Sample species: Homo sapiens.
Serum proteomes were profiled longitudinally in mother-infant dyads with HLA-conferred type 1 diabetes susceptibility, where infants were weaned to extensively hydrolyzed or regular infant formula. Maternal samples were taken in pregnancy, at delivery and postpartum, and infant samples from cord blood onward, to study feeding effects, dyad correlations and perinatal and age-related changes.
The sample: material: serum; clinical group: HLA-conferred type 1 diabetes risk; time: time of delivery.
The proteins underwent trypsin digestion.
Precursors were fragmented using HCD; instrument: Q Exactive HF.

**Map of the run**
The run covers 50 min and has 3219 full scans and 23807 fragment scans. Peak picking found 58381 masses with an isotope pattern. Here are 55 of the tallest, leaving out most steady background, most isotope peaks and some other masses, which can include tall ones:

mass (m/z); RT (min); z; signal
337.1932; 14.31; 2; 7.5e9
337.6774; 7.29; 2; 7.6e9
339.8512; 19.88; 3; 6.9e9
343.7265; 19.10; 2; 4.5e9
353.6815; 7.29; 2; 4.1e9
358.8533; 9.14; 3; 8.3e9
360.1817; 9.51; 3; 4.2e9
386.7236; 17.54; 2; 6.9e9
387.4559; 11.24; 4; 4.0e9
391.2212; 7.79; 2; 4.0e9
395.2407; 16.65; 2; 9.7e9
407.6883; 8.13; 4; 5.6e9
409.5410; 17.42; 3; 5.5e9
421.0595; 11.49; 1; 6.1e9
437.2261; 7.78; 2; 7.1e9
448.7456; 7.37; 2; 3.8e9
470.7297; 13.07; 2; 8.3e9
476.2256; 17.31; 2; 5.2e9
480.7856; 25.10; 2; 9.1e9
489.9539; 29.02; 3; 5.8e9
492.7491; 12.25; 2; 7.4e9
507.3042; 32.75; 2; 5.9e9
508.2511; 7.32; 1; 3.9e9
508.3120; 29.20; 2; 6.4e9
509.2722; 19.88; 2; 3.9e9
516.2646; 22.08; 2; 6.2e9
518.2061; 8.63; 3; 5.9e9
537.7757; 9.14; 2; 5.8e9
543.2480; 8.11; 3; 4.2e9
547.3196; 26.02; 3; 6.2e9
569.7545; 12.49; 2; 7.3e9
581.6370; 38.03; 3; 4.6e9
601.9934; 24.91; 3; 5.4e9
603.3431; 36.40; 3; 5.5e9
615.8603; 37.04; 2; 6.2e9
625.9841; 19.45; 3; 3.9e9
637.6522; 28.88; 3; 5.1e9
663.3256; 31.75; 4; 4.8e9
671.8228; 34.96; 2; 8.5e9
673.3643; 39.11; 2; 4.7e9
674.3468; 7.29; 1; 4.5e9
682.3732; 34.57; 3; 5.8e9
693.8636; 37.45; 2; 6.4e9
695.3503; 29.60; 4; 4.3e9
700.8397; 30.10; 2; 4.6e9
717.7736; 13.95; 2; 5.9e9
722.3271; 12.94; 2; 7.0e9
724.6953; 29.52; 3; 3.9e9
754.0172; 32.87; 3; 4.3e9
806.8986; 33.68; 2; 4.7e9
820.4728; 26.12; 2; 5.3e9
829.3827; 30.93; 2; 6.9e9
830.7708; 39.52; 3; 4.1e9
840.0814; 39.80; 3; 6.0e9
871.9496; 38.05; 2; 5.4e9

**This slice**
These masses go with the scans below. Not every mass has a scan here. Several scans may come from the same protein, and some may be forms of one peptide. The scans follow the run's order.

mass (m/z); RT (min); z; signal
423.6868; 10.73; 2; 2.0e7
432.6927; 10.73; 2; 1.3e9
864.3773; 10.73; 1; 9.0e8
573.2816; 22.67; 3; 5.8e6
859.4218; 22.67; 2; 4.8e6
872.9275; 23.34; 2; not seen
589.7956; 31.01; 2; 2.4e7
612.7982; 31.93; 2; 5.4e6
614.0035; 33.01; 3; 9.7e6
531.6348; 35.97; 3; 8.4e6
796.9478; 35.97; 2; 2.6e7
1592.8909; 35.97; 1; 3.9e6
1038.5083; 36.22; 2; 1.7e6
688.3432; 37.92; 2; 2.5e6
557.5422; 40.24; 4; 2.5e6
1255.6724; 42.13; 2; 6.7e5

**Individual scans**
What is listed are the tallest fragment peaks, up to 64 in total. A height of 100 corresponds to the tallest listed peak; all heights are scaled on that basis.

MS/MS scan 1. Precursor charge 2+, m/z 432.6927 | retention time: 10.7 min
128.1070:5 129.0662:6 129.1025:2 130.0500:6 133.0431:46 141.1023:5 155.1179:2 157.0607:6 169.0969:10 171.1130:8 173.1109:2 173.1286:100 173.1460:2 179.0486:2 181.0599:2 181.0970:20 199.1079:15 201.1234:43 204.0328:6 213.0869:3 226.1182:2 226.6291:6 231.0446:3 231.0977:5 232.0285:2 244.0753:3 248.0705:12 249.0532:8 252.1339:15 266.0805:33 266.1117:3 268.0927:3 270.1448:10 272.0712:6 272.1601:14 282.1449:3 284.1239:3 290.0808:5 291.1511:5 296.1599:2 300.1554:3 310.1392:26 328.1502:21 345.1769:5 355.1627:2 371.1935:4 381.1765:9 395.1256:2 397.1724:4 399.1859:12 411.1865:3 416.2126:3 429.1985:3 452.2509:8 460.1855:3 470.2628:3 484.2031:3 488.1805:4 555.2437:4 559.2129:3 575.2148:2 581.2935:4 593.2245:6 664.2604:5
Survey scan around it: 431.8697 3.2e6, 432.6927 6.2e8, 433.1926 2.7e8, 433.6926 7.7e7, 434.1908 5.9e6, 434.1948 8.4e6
Top candidate: TVAPTEC(cam)S
Confidence: fairly confident, 90%
Other contenders: none found
Peak annotations:
128.1070 5 n/a
129.0662 6 n/a
129.1025 2 n/a
130.0500 6 n/a
133.0431 46 Imm-C(cam)
141.1023 5 internal AP-CO
155.1179 2 n/a
157.0607 6 n/a
169.0969 10 internal AP
171.1130 8 internal VA
173.1109 2 n/a
173.1286 100 a2
173.1460 2 n/a
179.0486 2 n/a
181.0599 2 n/a
181.0970 20 internal PT-H2O
199.1079 15 internal PT
201.1234 43 b2
204.0328 6 n/a
213.0869 3 internal TE-H2O
226.1182 2 n/a
226.6291 6 n/a
231.0446 3 n/a
231.0977 5 internal TE
232.0285 2 n/a
244.0753 3 n/a
248.0705 12 y2-H2O
249.0532 8 n/a
252.1339 15 internal APT-H2O
266.0805 33 y2
266.1117 3 n/a
268.0927 3 n/a
270.1448 10 internal APT
272.0712 6 internal EC(cam)-H2O
272.1601 14 b3
282.1449 3 n/a
284.1239 3 n/a
290.0808 5 internal EC(cam)
291.1511 5 n/a
296.1599 2 n/a
300.1554 3 n/a
310.1392 26 internal PTE-H2O
328.1502 21 internal PTE
345.1769 5 n/a
355.1627 2 n/a
371.1935 4 n/a
381.1765 9 n/a
395.1256 2 y3
397.1724 4 n/a
399.1859 12 internal APTE
411.1865 3 n/a
416.2126 3 n/a
429.1985 3 n/a
452.2509 8 b5-H2O
460.1855 3 n/a
470.2628 3 b5
484.2031 3 n/a
488.1805 4 internal PTEC(cam)
555.2437 4 n/a
559.2129 3 n/a
575.2148 2 y5-H2O
581.2935 4 b6-H2O
593.2245 6 y5
664.2604 5 y6

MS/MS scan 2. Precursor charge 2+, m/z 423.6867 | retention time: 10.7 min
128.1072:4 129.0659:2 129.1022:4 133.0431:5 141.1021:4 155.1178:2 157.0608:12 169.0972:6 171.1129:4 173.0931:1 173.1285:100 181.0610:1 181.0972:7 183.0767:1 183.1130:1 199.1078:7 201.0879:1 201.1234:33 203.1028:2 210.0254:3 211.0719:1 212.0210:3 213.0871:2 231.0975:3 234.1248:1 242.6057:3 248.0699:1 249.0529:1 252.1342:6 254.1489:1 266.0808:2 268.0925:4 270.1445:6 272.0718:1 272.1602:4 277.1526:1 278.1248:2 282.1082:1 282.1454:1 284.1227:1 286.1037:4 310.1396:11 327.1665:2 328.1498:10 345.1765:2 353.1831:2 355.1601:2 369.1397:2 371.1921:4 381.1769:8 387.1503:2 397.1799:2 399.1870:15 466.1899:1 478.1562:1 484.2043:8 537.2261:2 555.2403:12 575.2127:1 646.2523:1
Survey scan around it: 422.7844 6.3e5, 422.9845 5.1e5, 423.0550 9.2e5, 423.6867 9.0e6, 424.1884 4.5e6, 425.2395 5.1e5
Against scan 1, this peptide measures about 18.01 Da lighter. Shared peaks include scan 1's b2, b3 and y2. Moved by the same mass: that scan's y5 to 575.2127, y6 to 646.2523.
Top candidate: TVAPT(-h2o)EC(cam)S
Confidence: tentative, 55%
Other contenders: TVAPTE(-h2o)C(cam)S - doubtful, 30%
Positional isomers that this scan does not fully resolve.
Peak annotations for the first candidate:
128.1072 4 n/a
129.0659 2 n/a
129.1022 4 n/a
133.0431 5 Imm-C(cam)
141.1021 4 internal AP-CO
155.1178 2 n/a
157.0608 12 n/a
169.0972 6 internal AP
171.1129 4 internal VA
173.0931 1 n/a
173.1285 100 a2
181.0610 1 n/a
181.0972 7 internal PT(-h2o)
183.0767 1 n/a
183.1130 1 b2-H2O
199.1078 7 n/a
201.0879 1 n/a
201.1234 33 b2
203.1028 2 n/a
210.0254 3 n/a
211.0719 1 n/a
212.0210 3 n/a
213.0871 2 internal T(-h2o)E
231.0975 3 n/a
234.1248 1 internal APT(-h2o)-H2O
242.6057 3 n/a
248.0699 1 y2-H2O
249.0529 1 n/a
252.1342 6 internal APT(-h2o)
254.1489 1 b3-H2O
266.0808 2 y2
268.0925 4 n/a
270.1445 6 n/a
272.0718 1 n/a
272.1602 4 b3
277.1526 1 n/a
278.1248 2 n/a
282.1082 1 n/a
282.1454 1 n/a
284.1227 1 n/a
286.1037 4 n/a
310.1396 11 internal PT(-h2o)E
327.1665 2 n/a
328.1498 10 n/a
345.1765 2 n/a
353.1831 2 n/a
355.1601 2 n/a
369.1397 2 n/a
371.1921 4 n/a
381.1769 8 internal APT(-h2o)E
387.1503 2 n/a
397.1799 2 n/a
399.1870 15 n/a
466.1899 1 n/a
478.1562 1 y4
484.2043 8 n/a
537.2261 2 n/a
555.2403 12 n/a
575.2127 1 y5
646.2523 1 y6

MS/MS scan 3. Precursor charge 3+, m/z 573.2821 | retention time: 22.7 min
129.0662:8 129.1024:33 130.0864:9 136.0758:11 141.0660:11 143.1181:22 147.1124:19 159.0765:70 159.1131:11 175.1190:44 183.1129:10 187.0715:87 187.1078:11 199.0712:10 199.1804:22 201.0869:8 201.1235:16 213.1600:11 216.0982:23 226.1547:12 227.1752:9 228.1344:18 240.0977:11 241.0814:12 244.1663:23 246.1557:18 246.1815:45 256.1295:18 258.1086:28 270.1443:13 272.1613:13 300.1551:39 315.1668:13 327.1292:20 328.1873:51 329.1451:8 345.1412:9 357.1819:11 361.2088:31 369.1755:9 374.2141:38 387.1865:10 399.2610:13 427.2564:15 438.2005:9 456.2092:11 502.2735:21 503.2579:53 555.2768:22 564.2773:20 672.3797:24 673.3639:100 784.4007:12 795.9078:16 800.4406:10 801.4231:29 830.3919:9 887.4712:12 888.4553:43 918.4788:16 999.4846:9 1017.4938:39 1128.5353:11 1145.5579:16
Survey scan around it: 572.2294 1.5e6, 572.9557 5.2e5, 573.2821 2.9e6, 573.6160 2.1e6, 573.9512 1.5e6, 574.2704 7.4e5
Top candidate: DALSSVQESQVAQ(deam)QAR
Confidence: fairly confident, 90%
Other contenders: DALSSVQESQ(deam)VAQQAR - doubtful, 5%
Positional isomers that this scan does not fully resolve.
Peak annotations for the first candidate:
129.0662 8 n/a
129.1024 33 n/a
130.0864 9 n/a
136.0758 11 n/a
141.0660 11 n/a
143.1181 22 n/a
147.1124 19 n/a
159.0765 70 a2
159.1131 11 internal SV-CO
175.1190 44 y1
183.1129 10 internal LS-H2O
187.0715 87 b2
187.1078 11 internal SV
199.0712 10 n/a
199.1804 22 n/a
201.0869 8 internal AQ(deam)
201.1235 16 internal LS
213.1600 11 n/a
216.0982 23 internal SQ
226.1547 12 n/a
227.1752 9 n/a
228.1344 18 internal VQ
240.0977 11 internal QE-H2O
241.0814 12 n/a
244.1663 23 n/a
246.1557 18 y2
246.1815 45 n/a
256.1295 18 n/a
258.1086 28 internal QE
270.1443 13 n/a
272.1613 13 a3
300.1551 39 b3
315.1668 13 internal SVQ
327.1292 20 internal QES-H2O
328.1873 51 n/a
329.1451 8 internal AQ(deam)Q
345.1412 9 internal QES
357.1819 11 n/a
361.2088 31 n/a
369.1755 9 b4-H2O
374.2141 38 y3
387.1865 10 b4
399.2610 13 n/a
427.2564 15 n/a
438.2005 9 n/a
456.2092 11 b5-H2O
502.2735 21 n/a
503.2579 53 y4
555.2768 22 b6-H2O
564.2773 20 y10-H2O 2+
672.3797 24 n/a
673.3639 100 y6
784.4007 12 y7-NH3
795.9078 16 n/a
800.4406 10 n/a
801.4231 29 y7
830.3919 9 b8
887.4712 12 n/a
888.4553 43 y8
918.4788 16 n/a
999.4846 9 y9-H2O
1017.4938 39 y9
1128.5353 11 y10-NH3
1145.5579 16 y10

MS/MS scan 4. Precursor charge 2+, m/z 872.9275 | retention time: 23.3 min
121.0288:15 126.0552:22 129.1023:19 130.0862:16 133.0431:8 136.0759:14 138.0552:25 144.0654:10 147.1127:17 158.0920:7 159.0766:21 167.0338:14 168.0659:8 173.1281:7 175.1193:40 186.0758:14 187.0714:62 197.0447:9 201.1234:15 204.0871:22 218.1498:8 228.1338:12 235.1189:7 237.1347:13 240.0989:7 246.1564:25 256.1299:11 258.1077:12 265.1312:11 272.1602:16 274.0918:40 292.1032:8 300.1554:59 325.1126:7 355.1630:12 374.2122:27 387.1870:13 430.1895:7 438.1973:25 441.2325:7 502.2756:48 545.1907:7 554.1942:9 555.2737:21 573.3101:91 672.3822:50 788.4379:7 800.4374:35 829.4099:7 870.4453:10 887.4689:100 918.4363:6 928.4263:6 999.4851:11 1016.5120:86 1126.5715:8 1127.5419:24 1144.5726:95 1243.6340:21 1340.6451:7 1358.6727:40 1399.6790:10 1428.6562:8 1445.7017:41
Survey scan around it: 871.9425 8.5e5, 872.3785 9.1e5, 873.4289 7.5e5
Compared with scan 3, this peptide measures about 27.02 Da heavier. Shared peaks include that scan's b2, b3, b4, y1, y2 and y3.
Top candidate: DALSS(fo)VQESQVAQQAR
Confidence: fairly confident, 90%
Other contenders: none found
Peak annotations:
121.0288 15 n/a
126.0552 22 n/a
129.1023 19 n/a
130.0862 16 n/a
133.0431 8 n/a
136.0759 14 n/a
138.0552 25 n/a
144.0654 10 n/a
147.1127 17 n/a
158.0920 7 y1-NH3
159.0766 21 a2
167.0338 14 n/a
168.0659 8 n/a
173.1281 7 internal LS-CO
175.1193 40 y1
186.0758 14 n/a
187.0714 62 b2
197.0447 9 n/a
201.1234 15 internal LS
204.0871 22 n/a
218.1498 8 n/a
228.1338 12 internal VQ
235.1189 7 n/a
237.1347 13 n/a
240.0989 7 internal QE-H2O
246.1564 25 y2
256.1299 11 n/a
258.1077 12 internal QE
265.1312 11 n/a
272.1602 16 a3
274.0918 40 n/a
292.1032 8 n/a
300.1554 59 b3
325.1126 7 n/a
355.1630 12 n/a
374.2122 27 y3
387.1870 13 b4
430.1895 7 n/a
438.1973 25 n/a
441.2325 7 n/a
502.2756 48 y4
545.1907 7 n/a
554.1942 9 n/a
555.2737 21 n/a
573.3101 91 y5
672.3822 50 y6
788.4379 7 n/a
800.4374 35 y7
829.4099 7 n/a
870.4453 10 y8-NH3
887.4689 100 y8
918.4363 6 n/a
928.4263 6 n/a
999.4851 11 y9-NH3
1016.5120 86 y9
1126.5715 8 n/a
1127.5419 24 y10-NH3
1144.5726 95 y10
1243.6340 21 y11
1340.6451 7 y12-H2O
1358.6727 40 y12
1399.6790 10 n/a
1428.6562 8 n/a
1445.7017 41 y13

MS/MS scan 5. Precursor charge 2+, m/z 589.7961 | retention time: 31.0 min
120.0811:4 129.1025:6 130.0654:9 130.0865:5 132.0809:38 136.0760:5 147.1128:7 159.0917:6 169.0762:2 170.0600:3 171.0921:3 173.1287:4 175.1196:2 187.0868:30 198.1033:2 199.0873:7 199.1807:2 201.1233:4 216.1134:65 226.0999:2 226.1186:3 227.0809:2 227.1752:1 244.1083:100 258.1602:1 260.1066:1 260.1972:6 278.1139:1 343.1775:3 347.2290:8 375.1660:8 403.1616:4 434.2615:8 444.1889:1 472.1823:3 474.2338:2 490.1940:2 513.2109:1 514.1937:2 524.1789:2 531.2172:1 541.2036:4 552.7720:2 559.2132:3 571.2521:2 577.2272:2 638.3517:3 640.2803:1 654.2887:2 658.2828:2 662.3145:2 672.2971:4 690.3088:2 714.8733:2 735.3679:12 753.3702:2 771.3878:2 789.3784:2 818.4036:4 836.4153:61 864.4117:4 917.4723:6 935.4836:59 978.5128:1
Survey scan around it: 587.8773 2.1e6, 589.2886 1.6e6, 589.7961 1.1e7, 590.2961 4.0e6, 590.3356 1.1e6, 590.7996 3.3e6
Top candidate: GWVTD(-h2o)GFSSLK
Confidence: fairly confident, 85%
Other contenders: GWVT(-h2o)DGFSSLK - doubtful, 5%
Positional isomers that this scan does not fully resolve.
Peak annotations for the first candidate:
120.0811 4 Imm-F
129.1025 6 y1-H2O
130.0654 9 n/a
130.0865 5 y1-NH3
132.0809 38 n/a
136.0760 5 n/a
147.1128 7 y1
159.0917 6 Imm-W
169.0762 2 n/a
170.0600 3 n/a
171.0921 3 n/a
173.1287 4 internal VT-CO
175.1196 2 n/a
187.0868 30 n/a
198.1033 2 n/a
199.0873 7 n/a
199.1807 2 n/a
201.1233 4 internal VT
216.1134 65 a2
226.0999 2 b2-H2O
226.1186 3 n/a
227.0809 2 n/a
227.1752 1 n/a
244.1083 100 b2
258.1602 1 n/a
260.1066 1 n/a
260.1972 6 y2
278.1139 1 n/a
343.1775 3 b3
347.2290 8 y3
375.1660 8 n/a
403.1616 4 internal TD(-h2o)GF
434.2615 8 y4
444.1889 1 n/a
472.1823 3 n/a
474.2338 2 n/a
490.1940 2 n/a
513.2109 1 n/a
514.1937 2 n/a
524.1789 2 n/a
531.2172 1 n/a
541.2036 4 n/a
552.7720 2 y10-NH3 2+
559.2132 3 n/a
571.2521 2 n/a
577.2272 2 n/a
638.3517 3 y6
640.2803 1 n/a
654.2887 2 n/a
658.2828 2 n/a
662.3145 2 n/a
672.2971 4 n/a
690.3088 2 n/a
714.8733 2 n/a
735.3679 12 y7
753.3702 2 n/a
771.3878 2 n/a
789.3784 2 n/a
818.4036 4 y8-H2O
836.4153 61 y8
864.4117 4 n/a
917.4723 6 y9-H2O
935.4836 59 y9
978.5128 1 n/a

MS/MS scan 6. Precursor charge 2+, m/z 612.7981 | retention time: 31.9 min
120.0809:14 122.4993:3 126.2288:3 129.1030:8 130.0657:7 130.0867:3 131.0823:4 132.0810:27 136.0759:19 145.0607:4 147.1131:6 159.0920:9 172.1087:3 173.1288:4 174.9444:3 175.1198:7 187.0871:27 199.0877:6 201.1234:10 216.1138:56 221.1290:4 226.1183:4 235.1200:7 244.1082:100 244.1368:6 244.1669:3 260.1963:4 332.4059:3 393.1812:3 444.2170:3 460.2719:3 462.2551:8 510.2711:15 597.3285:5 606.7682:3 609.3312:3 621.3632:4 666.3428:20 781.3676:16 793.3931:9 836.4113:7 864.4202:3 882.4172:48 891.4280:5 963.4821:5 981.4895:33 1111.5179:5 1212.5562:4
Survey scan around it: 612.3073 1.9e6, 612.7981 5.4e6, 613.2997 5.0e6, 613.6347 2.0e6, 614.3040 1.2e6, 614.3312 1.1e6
Top candidate: GWVTDGFS(fo)SLK
Confidence: tentative, 45%
Other contenders: GWVTDGFSS(fo)LK - tentative, 45%
Positional isomers that this scan does not fully resolve.
Peak annotations for the first candidate:
120.0809 14 Imm-F
122.4993 3 n/a
126.2288 3 n/a
129.1030 8 y1-H2O
130.0657 7 n/a
130.0867 3 y1-NH3
131.0823 4 n/a
132.0810 27 n/a
136.0759 19 n/a
145.0607 4 n/a
147.1131 6 y1
159.0920 9 Imm-W
172.1087 3 n/a
173.1288 4 internal VT-CO
174.9444 3 n/a
175.1198 7 n/a
187.0871 27 n/a
199.0877 6 n/a
201.1234 10 internal VT
216.1138 56 a2
221.1290 4 n/a
226.1183 4 n/a
235.1200 7 n/a
244.1082 100 b2
244.1368 6 n/a
244.1669 3 n/a
260.1963 4 y2
332.4059 3 n/a
393.1812 3 n/a
444.2170 3 b4
460.2719 3 n/a
462.2551 8 y4
510.2711 15 n/a
597.3285 5 n/a
606.7682 3 n/a
609.3312 3 y5
621.3632 4 n/a
666.3428 20 y6
781.3676 16 y7
793.3931 9 n/a
836.4113 7 n/a
864.4202 3 y8-H2O
882.4172 48 y8
891.4280 5 n/a
963.4821 5 y9-H2O
981.4895 33 y9
1111.5179 5 n/a
1212.5562 4 n/a

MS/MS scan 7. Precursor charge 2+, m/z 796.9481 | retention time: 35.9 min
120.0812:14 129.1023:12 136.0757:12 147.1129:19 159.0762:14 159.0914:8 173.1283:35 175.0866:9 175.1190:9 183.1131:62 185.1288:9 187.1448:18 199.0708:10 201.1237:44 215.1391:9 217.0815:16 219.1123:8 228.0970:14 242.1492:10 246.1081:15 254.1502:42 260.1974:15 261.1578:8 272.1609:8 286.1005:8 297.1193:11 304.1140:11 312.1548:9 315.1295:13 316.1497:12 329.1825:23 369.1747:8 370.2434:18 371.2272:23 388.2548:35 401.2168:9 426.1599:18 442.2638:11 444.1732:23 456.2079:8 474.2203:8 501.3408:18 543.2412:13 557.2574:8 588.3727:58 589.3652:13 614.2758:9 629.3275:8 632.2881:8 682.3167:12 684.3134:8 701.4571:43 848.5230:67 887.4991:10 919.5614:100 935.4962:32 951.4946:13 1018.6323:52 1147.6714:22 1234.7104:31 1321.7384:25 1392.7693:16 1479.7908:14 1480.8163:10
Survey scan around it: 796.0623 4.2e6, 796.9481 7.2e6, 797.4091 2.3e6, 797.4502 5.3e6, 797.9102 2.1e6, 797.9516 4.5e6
Top candidate: ISASSEVAFLSIQIK
Confidence: confident, 99%
Other contenders: none found
Peak annotations:
120.0812 14 Imm-F
129.1023 12 y1-H2O
136.0757 12 n/a
147.1129 19 y1
159.0762 14 internal SA
159.0914 8 n/a
173.1283 35 a2
175.0866 9 n/a
175.1190 9 n/a
183.1131 62 b2-H2O
185.1288 9 n/a
187.1448 18 n/a
199.0708 10 internal SE-H2O
201.1237 44 b2
215.1391 9 n/a
217.0815 16 internal SE
219.1123 8 internal AF
228.0970 14 internal SAS-H2O
242.1492 10 internal IQ
246.1081 15 internal SAS
254.1502 42 b3-H2O
260.1974 15 y2
261.1578 8 internal FL
272.1609 8 b3
286.1005 8 n/a
297.1193 11 n/a
304.1140 11 internal SSE
312.1548 9 n/a
315.1295 13 n/a
316.1497 12 internal SEV
329.1825 23 internal SIQ
369.1747 8 n/a
370.2434 18 y3-H2O
371.2272 23 y3-NH3
388.2548 35 y3
401.2168 9 n/a
426.1599 18 n/a
442.2638 11 internal LSIQ
444.1732 23 n/a
456.2079 8 n/a
474.2203 8 n/a
501.3408 18 y4
543.2412 13 n/a
557.2574 8 b6-H2O
588.3727 58 y5
589.3652 13 n/a
614.2758 9 n/a
629.3275 8 n/a
632.2881 8 n/a
682.3167 12 n/a
684.3134 8 n/a
701.4571 43 y6
848.5230 67 y7
887.4991 10 n/a
919.5614 100 y8
935.4962 32 n/a
951.4946 13 n/a
1018.6323 52 y9
1147.6714 22 y10
1234.7104 31 y11
1321.7384 25 y12
1392.7693 16 y13
1479.7908 14 n/a
1480.8163 10 n/a

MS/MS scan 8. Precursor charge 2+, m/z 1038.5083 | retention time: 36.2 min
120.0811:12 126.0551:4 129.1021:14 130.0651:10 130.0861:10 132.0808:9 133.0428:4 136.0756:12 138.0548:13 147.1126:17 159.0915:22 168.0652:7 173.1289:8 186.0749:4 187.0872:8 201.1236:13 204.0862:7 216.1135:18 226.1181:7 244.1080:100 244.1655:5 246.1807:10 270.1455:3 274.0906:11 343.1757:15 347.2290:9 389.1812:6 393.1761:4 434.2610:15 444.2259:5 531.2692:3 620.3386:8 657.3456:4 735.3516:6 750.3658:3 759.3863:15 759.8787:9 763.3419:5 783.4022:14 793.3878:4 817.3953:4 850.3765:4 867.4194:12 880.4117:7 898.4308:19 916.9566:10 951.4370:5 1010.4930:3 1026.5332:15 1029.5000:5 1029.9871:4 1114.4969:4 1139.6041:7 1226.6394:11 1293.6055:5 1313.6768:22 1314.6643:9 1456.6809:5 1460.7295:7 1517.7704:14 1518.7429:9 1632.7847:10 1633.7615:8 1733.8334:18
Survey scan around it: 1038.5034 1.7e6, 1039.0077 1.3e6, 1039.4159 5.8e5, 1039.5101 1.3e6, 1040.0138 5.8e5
Relative to scan 5, this peptide measures about 897.42 Da heavier. The peaks in common include that scan's b2, b3 and y1. Shifted by that mass: that scan's y7 to 1632.7847 (y14 here), y8 to 1733.8334 (y15 here).
Top candidate: GWVTDGFSSLKDYWSTVK
Confidence: confident, 99%
Other contenders: none found
Peak annotations:
120.0811 12 Imm-F
126.0551 4 n/a
129.1021 14 y1-H2O
130.0651 10 n/a
130.0861 10 y1-NH3
132.0808 9 n/a
133.0428 4 n/a
136.0756 12 Imm-Y
138.0548 13 n/a
147.1126 17 y1
159.0915 22 Imm-W
168.0652 7 n/a
173.1289 8 internal VT-CO
186.0749 4 n/a
187.0872 8 n/a
201.1236 13 internal VT
204.0862 7 n/a
216.1135 18 a2
226.1181 7 n/a
244.1080 100 b2
244.1655 5 n/a
246.1807 10 y2
270.1455 3 n/a
274.0906 11 n/a
343.1757 15 b3
347.2290 9 y3
389.1812 6 n/a
393.1761 4 n/a
434.2610 15 y4
444.2259 5 b4
531.2692 3 n/a
620.3386 8 y5
657.3456 4 y11 2+
735.3516 6 n/a
750.3658 3 n/a
759.3863 15 y13 2+
759.8787 9 n/a
763.3419 5 b7
783.4022 14 y6
793.3878 4 n/a
817.3953 4 n/a
850.3765 4 b8
867.4194 12 y15 2+
880.4117 7 y7-H2O
898.4308 19 y7
916.9566 10 y16 2+
951.4370 5 n/a
1010.4930 3 n/a
1026.5332 15 y8
1029.5000 5 parent-H2O 2+
1029.9871 4 parent-NH3 2+
1114.4969 4 n/a
1139.6041 7 y9
1226.6394 11 y10
1293.6055 5 b12
1313.6768 22 y11
1314.6643 9 n/a
1456.6809 5 b13
1460.7295 7 y12
1517.7704 14 y13
1518.7429 9 n/a
1632.7847 10 y14
1633.7615 8 n/a
1733.8334 18 y15

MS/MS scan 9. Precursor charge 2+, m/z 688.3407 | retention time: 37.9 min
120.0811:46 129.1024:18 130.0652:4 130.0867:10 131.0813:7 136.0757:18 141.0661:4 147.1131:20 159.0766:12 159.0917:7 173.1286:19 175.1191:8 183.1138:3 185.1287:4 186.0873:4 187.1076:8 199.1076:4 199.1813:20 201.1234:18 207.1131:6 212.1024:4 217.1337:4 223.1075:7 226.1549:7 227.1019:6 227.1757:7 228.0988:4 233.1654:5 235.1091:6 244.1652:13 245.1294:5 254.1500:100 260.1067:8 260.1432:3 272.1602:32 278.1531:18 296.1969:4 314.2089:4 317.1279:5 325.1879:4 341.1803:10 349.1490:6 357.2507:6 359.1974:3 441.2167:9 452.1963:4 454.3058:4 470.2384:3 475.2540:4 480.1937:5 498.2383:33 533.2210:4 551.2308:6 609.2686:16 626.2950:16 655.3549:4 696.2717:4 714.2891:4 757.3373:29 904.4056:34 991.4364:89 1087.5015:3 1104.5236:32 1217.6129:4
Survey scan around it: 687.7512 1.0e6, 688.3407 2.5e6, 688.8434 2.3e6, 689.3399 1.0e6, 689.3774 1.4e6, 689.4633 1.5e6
Top candidate: ASLLSFMQGYMK
Confidence: confident, 99%
Other contenders: none found
Peak annotations:
120.0811 46 Imm-F
129.1024 18 y1-H2O
130.0652 4 n/a
130.0867 10 y1-NH3
131.0813 7 a2
136.0757 18 Imm-Y
141.0661 4 b2-H2O
147.1131 20 y1
159.0766 12 b2
159.0917 7 n/a
173.1286 19 internal SL-CO
175.1191 8 n/a
183.1138 3 internal SL-H2O
185.1287 4 n/a
186.0873 4 internal QG
187.1076 8 n/a
199.1076 4 n/a
199.1813 20 internal LL-CO
201.1234 18 internal SL
207.1131 6 internal SF-CO
212.1024 4 n/a
217.1337 4 n/a
223.1075 7 n/a
226.1549 7 n/a
227.1019 6 n/a
227.1757 7 internal LL
228.0988 4 n/a
233.1654 5 n/a
235.1091 6 internal SF
244.1652 13 a3
245.1294 5 n/a
254.1500 100 b3-H2O
260.1067 8 internal MQ
260.1432 3 y2-H2O
272.1602 32 b3
278.1531 18 y2
296.1969 4 internal SLL-H2O
314.2089 4 internal SLL
317.1279 5 internal MQG
325.1879 4 n/a
341.1803 10 n/a
349.1490 6 internal QGY
357.2507 6 n/a
359.1974 3 n/a
441.2167 9 y3
452.1963 4 n/a
454.3058 4 n/a
470.2384 3 n/a
475.2540 4 n/a
480.1937 5 internal MQGY
498.2383 33 y4
533.2210 4 n/a
551.2308 6 n/a
609.2686 16 y5-NH3
626.2950 16 y5
655.3549 4 n/a
696.2717 4 n/a
714.2891 4 n/a
757.3373 29 y6
904.4056 34 y7
991.4364 89 y8
1087.5015 3 y9-NH3
1104.5236 32 y9
1217.6129 4 y10

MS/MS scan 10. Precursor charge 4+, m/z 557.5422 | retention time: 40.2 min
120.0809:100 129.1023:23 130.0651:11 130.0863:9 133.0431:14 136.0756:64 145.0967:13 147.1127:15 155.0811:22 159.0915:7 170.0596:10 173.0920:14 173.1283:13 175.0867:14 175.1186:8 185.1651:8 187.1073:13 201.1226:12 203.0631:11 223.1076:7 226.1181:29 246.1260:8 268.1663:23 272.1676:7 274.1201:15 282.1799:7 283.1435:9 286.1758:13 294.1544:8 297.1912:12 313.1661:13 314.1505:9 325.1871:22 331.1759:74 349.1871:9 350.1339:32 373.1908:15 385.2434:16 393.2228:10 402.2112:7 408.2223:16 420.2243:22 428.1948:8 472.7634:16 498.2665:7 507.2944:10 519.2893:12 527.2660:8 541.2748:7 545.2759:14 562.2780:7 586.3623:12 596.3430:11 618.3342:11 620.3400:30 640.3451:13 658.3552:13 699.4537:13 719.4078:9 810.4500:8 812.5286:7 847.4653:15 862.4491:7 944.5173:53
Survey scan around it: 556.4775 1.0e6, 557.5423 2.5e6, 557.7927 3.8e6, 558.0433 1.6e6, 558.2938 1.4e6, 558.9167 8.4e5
Top candidate: ATLVC(cam)LISDFYPGAVTVAW(ox)K
Confidence: fairly confident, 90%
Other contenders: none found
Peak annotations:
120.0809 100 Imm-F
129.1023 23 y1-H2O
130.0651 11 n/a
130.0863 9 y1-NH3
133.0431 14 Imm-C(cam)
136.0756 64 Imm-Y
145.0967 13 a2
147.1127 15 y1
155.0811 22 b2-H2O
159.0915 7 Imm-W
170.0596 10 n/a
173.0920 14 b2
173.1283 13 internal IS-CO
175.0867 14 n/a
175.1186 8 n/a
185.1651 8 n/a
187.1073 13 n/a
201.1226 12 internal IS
203.0631 11 n/a
223.1076 7 n/a
226.1181 29 internal PGA
246.1260 8 internal C(cam)L-CO
268.1663 23 b3-H2O
272.1676 7 n/a
274.1201 15 internal C(cam)L
282.1799 7 n/a
283.1435 9 n/a
286.1758 13 b3
294.1544 8 n/a
297.1912 12 n/a
313.1661 13 n/a
314.1505 9 n/a
325.1871 22 internal PGAV
331.1759 74 y2-H2O
349.1871 9 y2
350.1339 32 internal SDF
373.1908 15 internal LVC(cam)
385.2434 16 b4
393.2228 10 n/a
402.2112 7 y3-H2O
408.2223 16 n/a
420.2243 22 y3
428.1948 8 n/a
472.7634 16 y9 2+
498.2665 7 n/a
507.2944 10 n/a
519.2893 12 y4
527.2660 8 b5-H2O
541.2748 7 n/a
545.2759 14 b5
562.2780 7 n/a
586.3623 12 n/a
596.3430 11 n/a
618.3342 11 n/a
620.3400 30 y5
640.3451 13 b6-H2O
658.3552 13 b6
699.4537 13 n/a
719.4078 9 y6
810.4500 8 n/a
812.5286 7 n/a
847.4653 15 y8
862.4491 7 n/a
944.5173 53 y9

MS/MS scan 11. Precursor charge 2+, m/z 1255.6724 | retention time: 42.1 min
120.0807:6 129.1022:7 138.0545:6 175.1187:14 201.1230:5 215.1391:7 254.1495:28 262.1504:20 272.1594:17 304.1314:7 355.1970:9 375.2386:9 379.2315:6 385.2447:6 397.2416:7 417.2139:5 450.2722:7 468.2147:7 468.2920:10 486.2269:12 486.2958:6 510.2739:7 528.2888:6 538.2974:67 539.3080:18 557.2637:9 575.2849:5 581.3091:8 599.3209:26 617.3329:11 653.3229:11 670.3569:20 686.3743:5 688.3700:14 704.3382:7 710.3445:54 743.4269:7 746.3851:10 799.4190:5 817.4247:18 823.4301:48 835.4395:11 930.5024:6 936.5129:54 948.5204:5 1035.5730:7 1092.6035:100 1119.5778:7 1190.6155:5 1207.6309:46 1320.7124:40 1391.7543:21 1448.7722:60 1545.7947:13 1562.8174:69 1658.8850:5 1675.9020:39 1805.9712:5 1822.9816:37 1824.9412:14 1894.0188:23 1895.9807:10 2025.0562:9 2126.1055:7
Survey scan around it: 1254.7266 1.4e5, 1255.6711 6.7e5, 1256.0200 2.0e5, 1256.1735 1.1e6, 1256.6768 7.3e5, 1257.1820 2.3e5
Top candidate: ASLLTMAFLNGALDGVILGDYLSR
Confidence: confident, 99%
Other contenders: none found
Peak annotations:
120.0807 6 Imm-F
129.1022 7 n/a
138.0545 6 n/a
175.1187 14 y1
201.1230 5 internal SL
215.1391 7 internal LT
254.1495 28 b3-H2O
262.1504 20 y2
272.1594 17 b3
304.1314 7 internal TMA
355.1970 9 n/a
375.2386 9 y3
379.2315 6 n/a
385.2447 6 b4
397.2416 7 n/a
417.2139 5 internal LTMA
450.2722 7 n/a
468.2147 7 n/a
468.2920 10 n/a
486.2269 12 n/a
486.2958 6 b5
510.2739 7 n/a
528.2888 6 n/a
538.2974 67 y4
539.3080 18 n/a
557.2637 9 n/a
575.2849 5 n/a
581.3091 8 n/a
599.3209 26 b6-H2O
617.3329 11 b6
653.3229 11 y5
670.3569 20 b7-H2O
686.3743 5 n/a
688.3700 14 b7
704.3382 7 n/a
710.3445 54 y6
743.4269 7 n/a
746.3851 10 n/a
799.4190 5 n/a
817.4247 18 b8-H2O
823.4301 48 y7
835.4395 11 b8
930.5024 6 b9-H2O
936.5129 54 y8
948.5204 5 b9
1035.5730 7 y9
1092.6035 100 y10
1119.5778 7 b11
1190.6155 5 b12
1207.6309 46 y11
1320.7124 40 y12
1391.7543 21 y13
1448.7722 60 y14
1545.7947 13 y15-NH3
1562.8174 69 y15
1658.8850 5 y16-NH3
1675.9020 39 y16
1805.9712 5 n/a
1822.9816 37 y17
1824.9412 14 n/a
1894.0188 23 y18
1895.9807 10 n/a
2025.0562 9 y19
2126.1055 7 y20

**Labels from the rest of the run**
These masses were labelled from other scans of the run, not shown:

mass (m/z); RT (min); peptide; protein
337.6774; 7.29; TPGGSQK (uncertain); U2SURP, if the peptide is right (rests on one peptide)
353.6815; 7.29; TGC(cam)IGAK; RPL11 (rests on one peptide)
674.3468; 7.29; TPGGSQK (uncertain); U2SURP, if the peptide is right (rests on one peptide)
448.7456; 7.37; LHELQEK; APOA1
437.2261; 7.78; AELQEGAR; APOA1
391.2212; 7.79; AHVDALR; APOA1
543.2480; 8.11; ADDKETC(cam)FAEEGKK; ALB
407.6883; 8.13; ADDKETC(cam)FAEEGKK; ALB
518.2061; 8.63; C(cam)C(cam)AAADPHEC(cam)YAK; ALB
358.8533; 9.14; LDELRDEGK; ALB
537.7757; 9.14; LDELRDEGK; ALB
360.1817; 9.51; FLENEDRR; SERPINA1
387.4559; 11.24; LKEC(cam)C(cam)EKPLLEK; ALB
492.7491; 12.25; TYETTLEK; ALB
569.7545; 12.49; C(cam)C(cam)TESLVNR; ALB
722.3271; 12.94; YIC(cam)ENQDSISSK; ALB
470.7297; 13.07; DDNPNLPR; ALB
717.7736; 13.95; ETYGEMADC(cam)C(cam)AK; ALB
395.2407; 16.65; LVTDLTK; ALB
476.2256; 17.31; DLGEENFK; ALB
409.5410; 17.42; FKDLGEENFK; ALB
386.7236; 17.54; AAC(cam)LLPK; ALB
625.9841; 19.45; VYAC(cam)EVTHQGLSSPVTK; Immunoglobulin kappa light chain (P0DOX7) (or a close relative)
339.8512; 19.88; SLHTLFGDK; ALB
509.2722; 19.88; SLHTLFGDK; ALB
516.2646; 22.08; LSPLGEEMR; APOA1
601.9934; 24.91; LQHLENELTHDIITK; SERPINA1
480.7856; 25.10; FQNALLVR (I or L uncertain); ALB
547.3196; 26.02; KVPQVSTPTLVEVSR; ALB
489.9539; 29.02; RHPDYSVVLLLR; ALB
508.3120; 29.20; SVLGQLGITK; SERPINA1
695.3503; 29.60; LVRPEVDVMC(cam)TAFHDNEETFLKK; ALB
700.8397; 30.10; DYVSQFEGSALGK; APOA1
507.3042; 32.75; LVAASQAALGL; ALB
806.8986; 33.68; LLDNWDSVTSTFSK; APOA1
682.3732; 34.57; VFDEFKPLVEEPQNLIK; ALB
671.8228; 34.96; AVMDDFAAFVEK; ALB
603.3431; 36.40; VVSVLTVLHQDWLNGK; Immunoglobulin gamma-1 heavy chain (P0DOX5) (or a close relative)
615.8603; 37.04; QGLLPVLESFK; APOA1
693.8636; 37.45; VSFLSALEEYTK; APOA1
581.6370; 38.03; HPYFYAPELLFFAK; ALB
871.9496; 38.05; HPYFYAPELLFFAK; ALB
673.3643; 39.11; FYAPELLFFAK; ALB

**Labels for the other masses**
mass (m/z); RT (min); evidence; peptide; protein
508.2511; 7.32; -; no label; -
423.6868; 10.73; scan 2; TVAPT(-h2o)EC(cam)S (site uncertain); Immunoglobulin lambda-1 light chain (P0DOX8) (or a close relative)
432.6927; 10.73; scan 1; TVAPTEC(cam)S; Immunoglobulin lambda-1 light chain (P0DOX8) (or a close relative)
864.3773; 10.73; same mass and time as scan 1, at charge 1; TVAPTEC(cam)S; Immunoglobulin lambda-1 light chain (P0DOX8) (or a close relative)
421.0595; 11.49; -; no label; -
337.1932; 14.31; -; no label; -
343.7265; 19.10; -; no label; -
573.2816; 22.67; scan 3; DALSSVQESQVAQ(deam)QAR (site uncertain); APOC3
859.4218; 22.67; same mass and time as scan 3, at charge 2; DALSSVQESQVAQ(deam)QAR (site uncertain); APOC3
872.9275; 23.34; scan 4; DALSS(fo)VQESQVAQQAR; APOC3
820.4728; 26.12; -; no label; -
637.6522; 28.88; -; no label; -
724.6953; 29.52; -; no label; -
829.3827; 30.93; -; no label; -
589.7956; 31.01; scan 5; GWVTD(-h2o)GFSSLK (site uncertain); APOC3
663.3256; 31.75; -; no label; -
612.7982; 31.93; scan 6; GWVTDGFS(fo)SLK (site uncertain); APOC3
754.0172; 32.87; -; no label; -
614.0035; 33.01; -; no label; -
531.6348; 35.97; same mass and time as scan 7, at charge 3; ISASSEVAFLSIQIK; PZP
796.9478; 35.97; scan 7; ISASSEVAFLSIQIK; PZP
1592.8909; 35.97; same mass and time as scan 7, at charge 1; ISASSEVAFLSIQIK; PZP
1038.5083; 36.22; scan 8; GWVTDGFSSLKDYWSTVK; APOC3
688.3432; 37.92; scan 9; ASLLSFMQGYMK; APOC3
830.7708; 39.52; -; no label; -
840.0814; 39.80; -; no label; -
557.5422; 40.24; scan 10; ATLVC(cam)LISDFYPGAVTVAW(ox)K; Immunoglobulin lambda-1 light chain (P0DOX8) (or a close relative)
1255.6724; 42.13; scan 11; ASLLTMAFLNGALDGVILGDYLSR; PGLYRP2

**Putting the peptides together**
- Scans 1, 2 and 10: 2 peptides of Immunoglobulin lambda-1 light chain (P0DOX8). These scans cover residues 134-153 and 209-216 of its 216 residues. Each could also come from a close relative.
- Scans 3, 4, 5, 6, 8 and 9: 4 peptides of Apolipoprotein C-III (APOC3, P02656). These scans cover residues 26-37 and 45-78 of its 99 residues.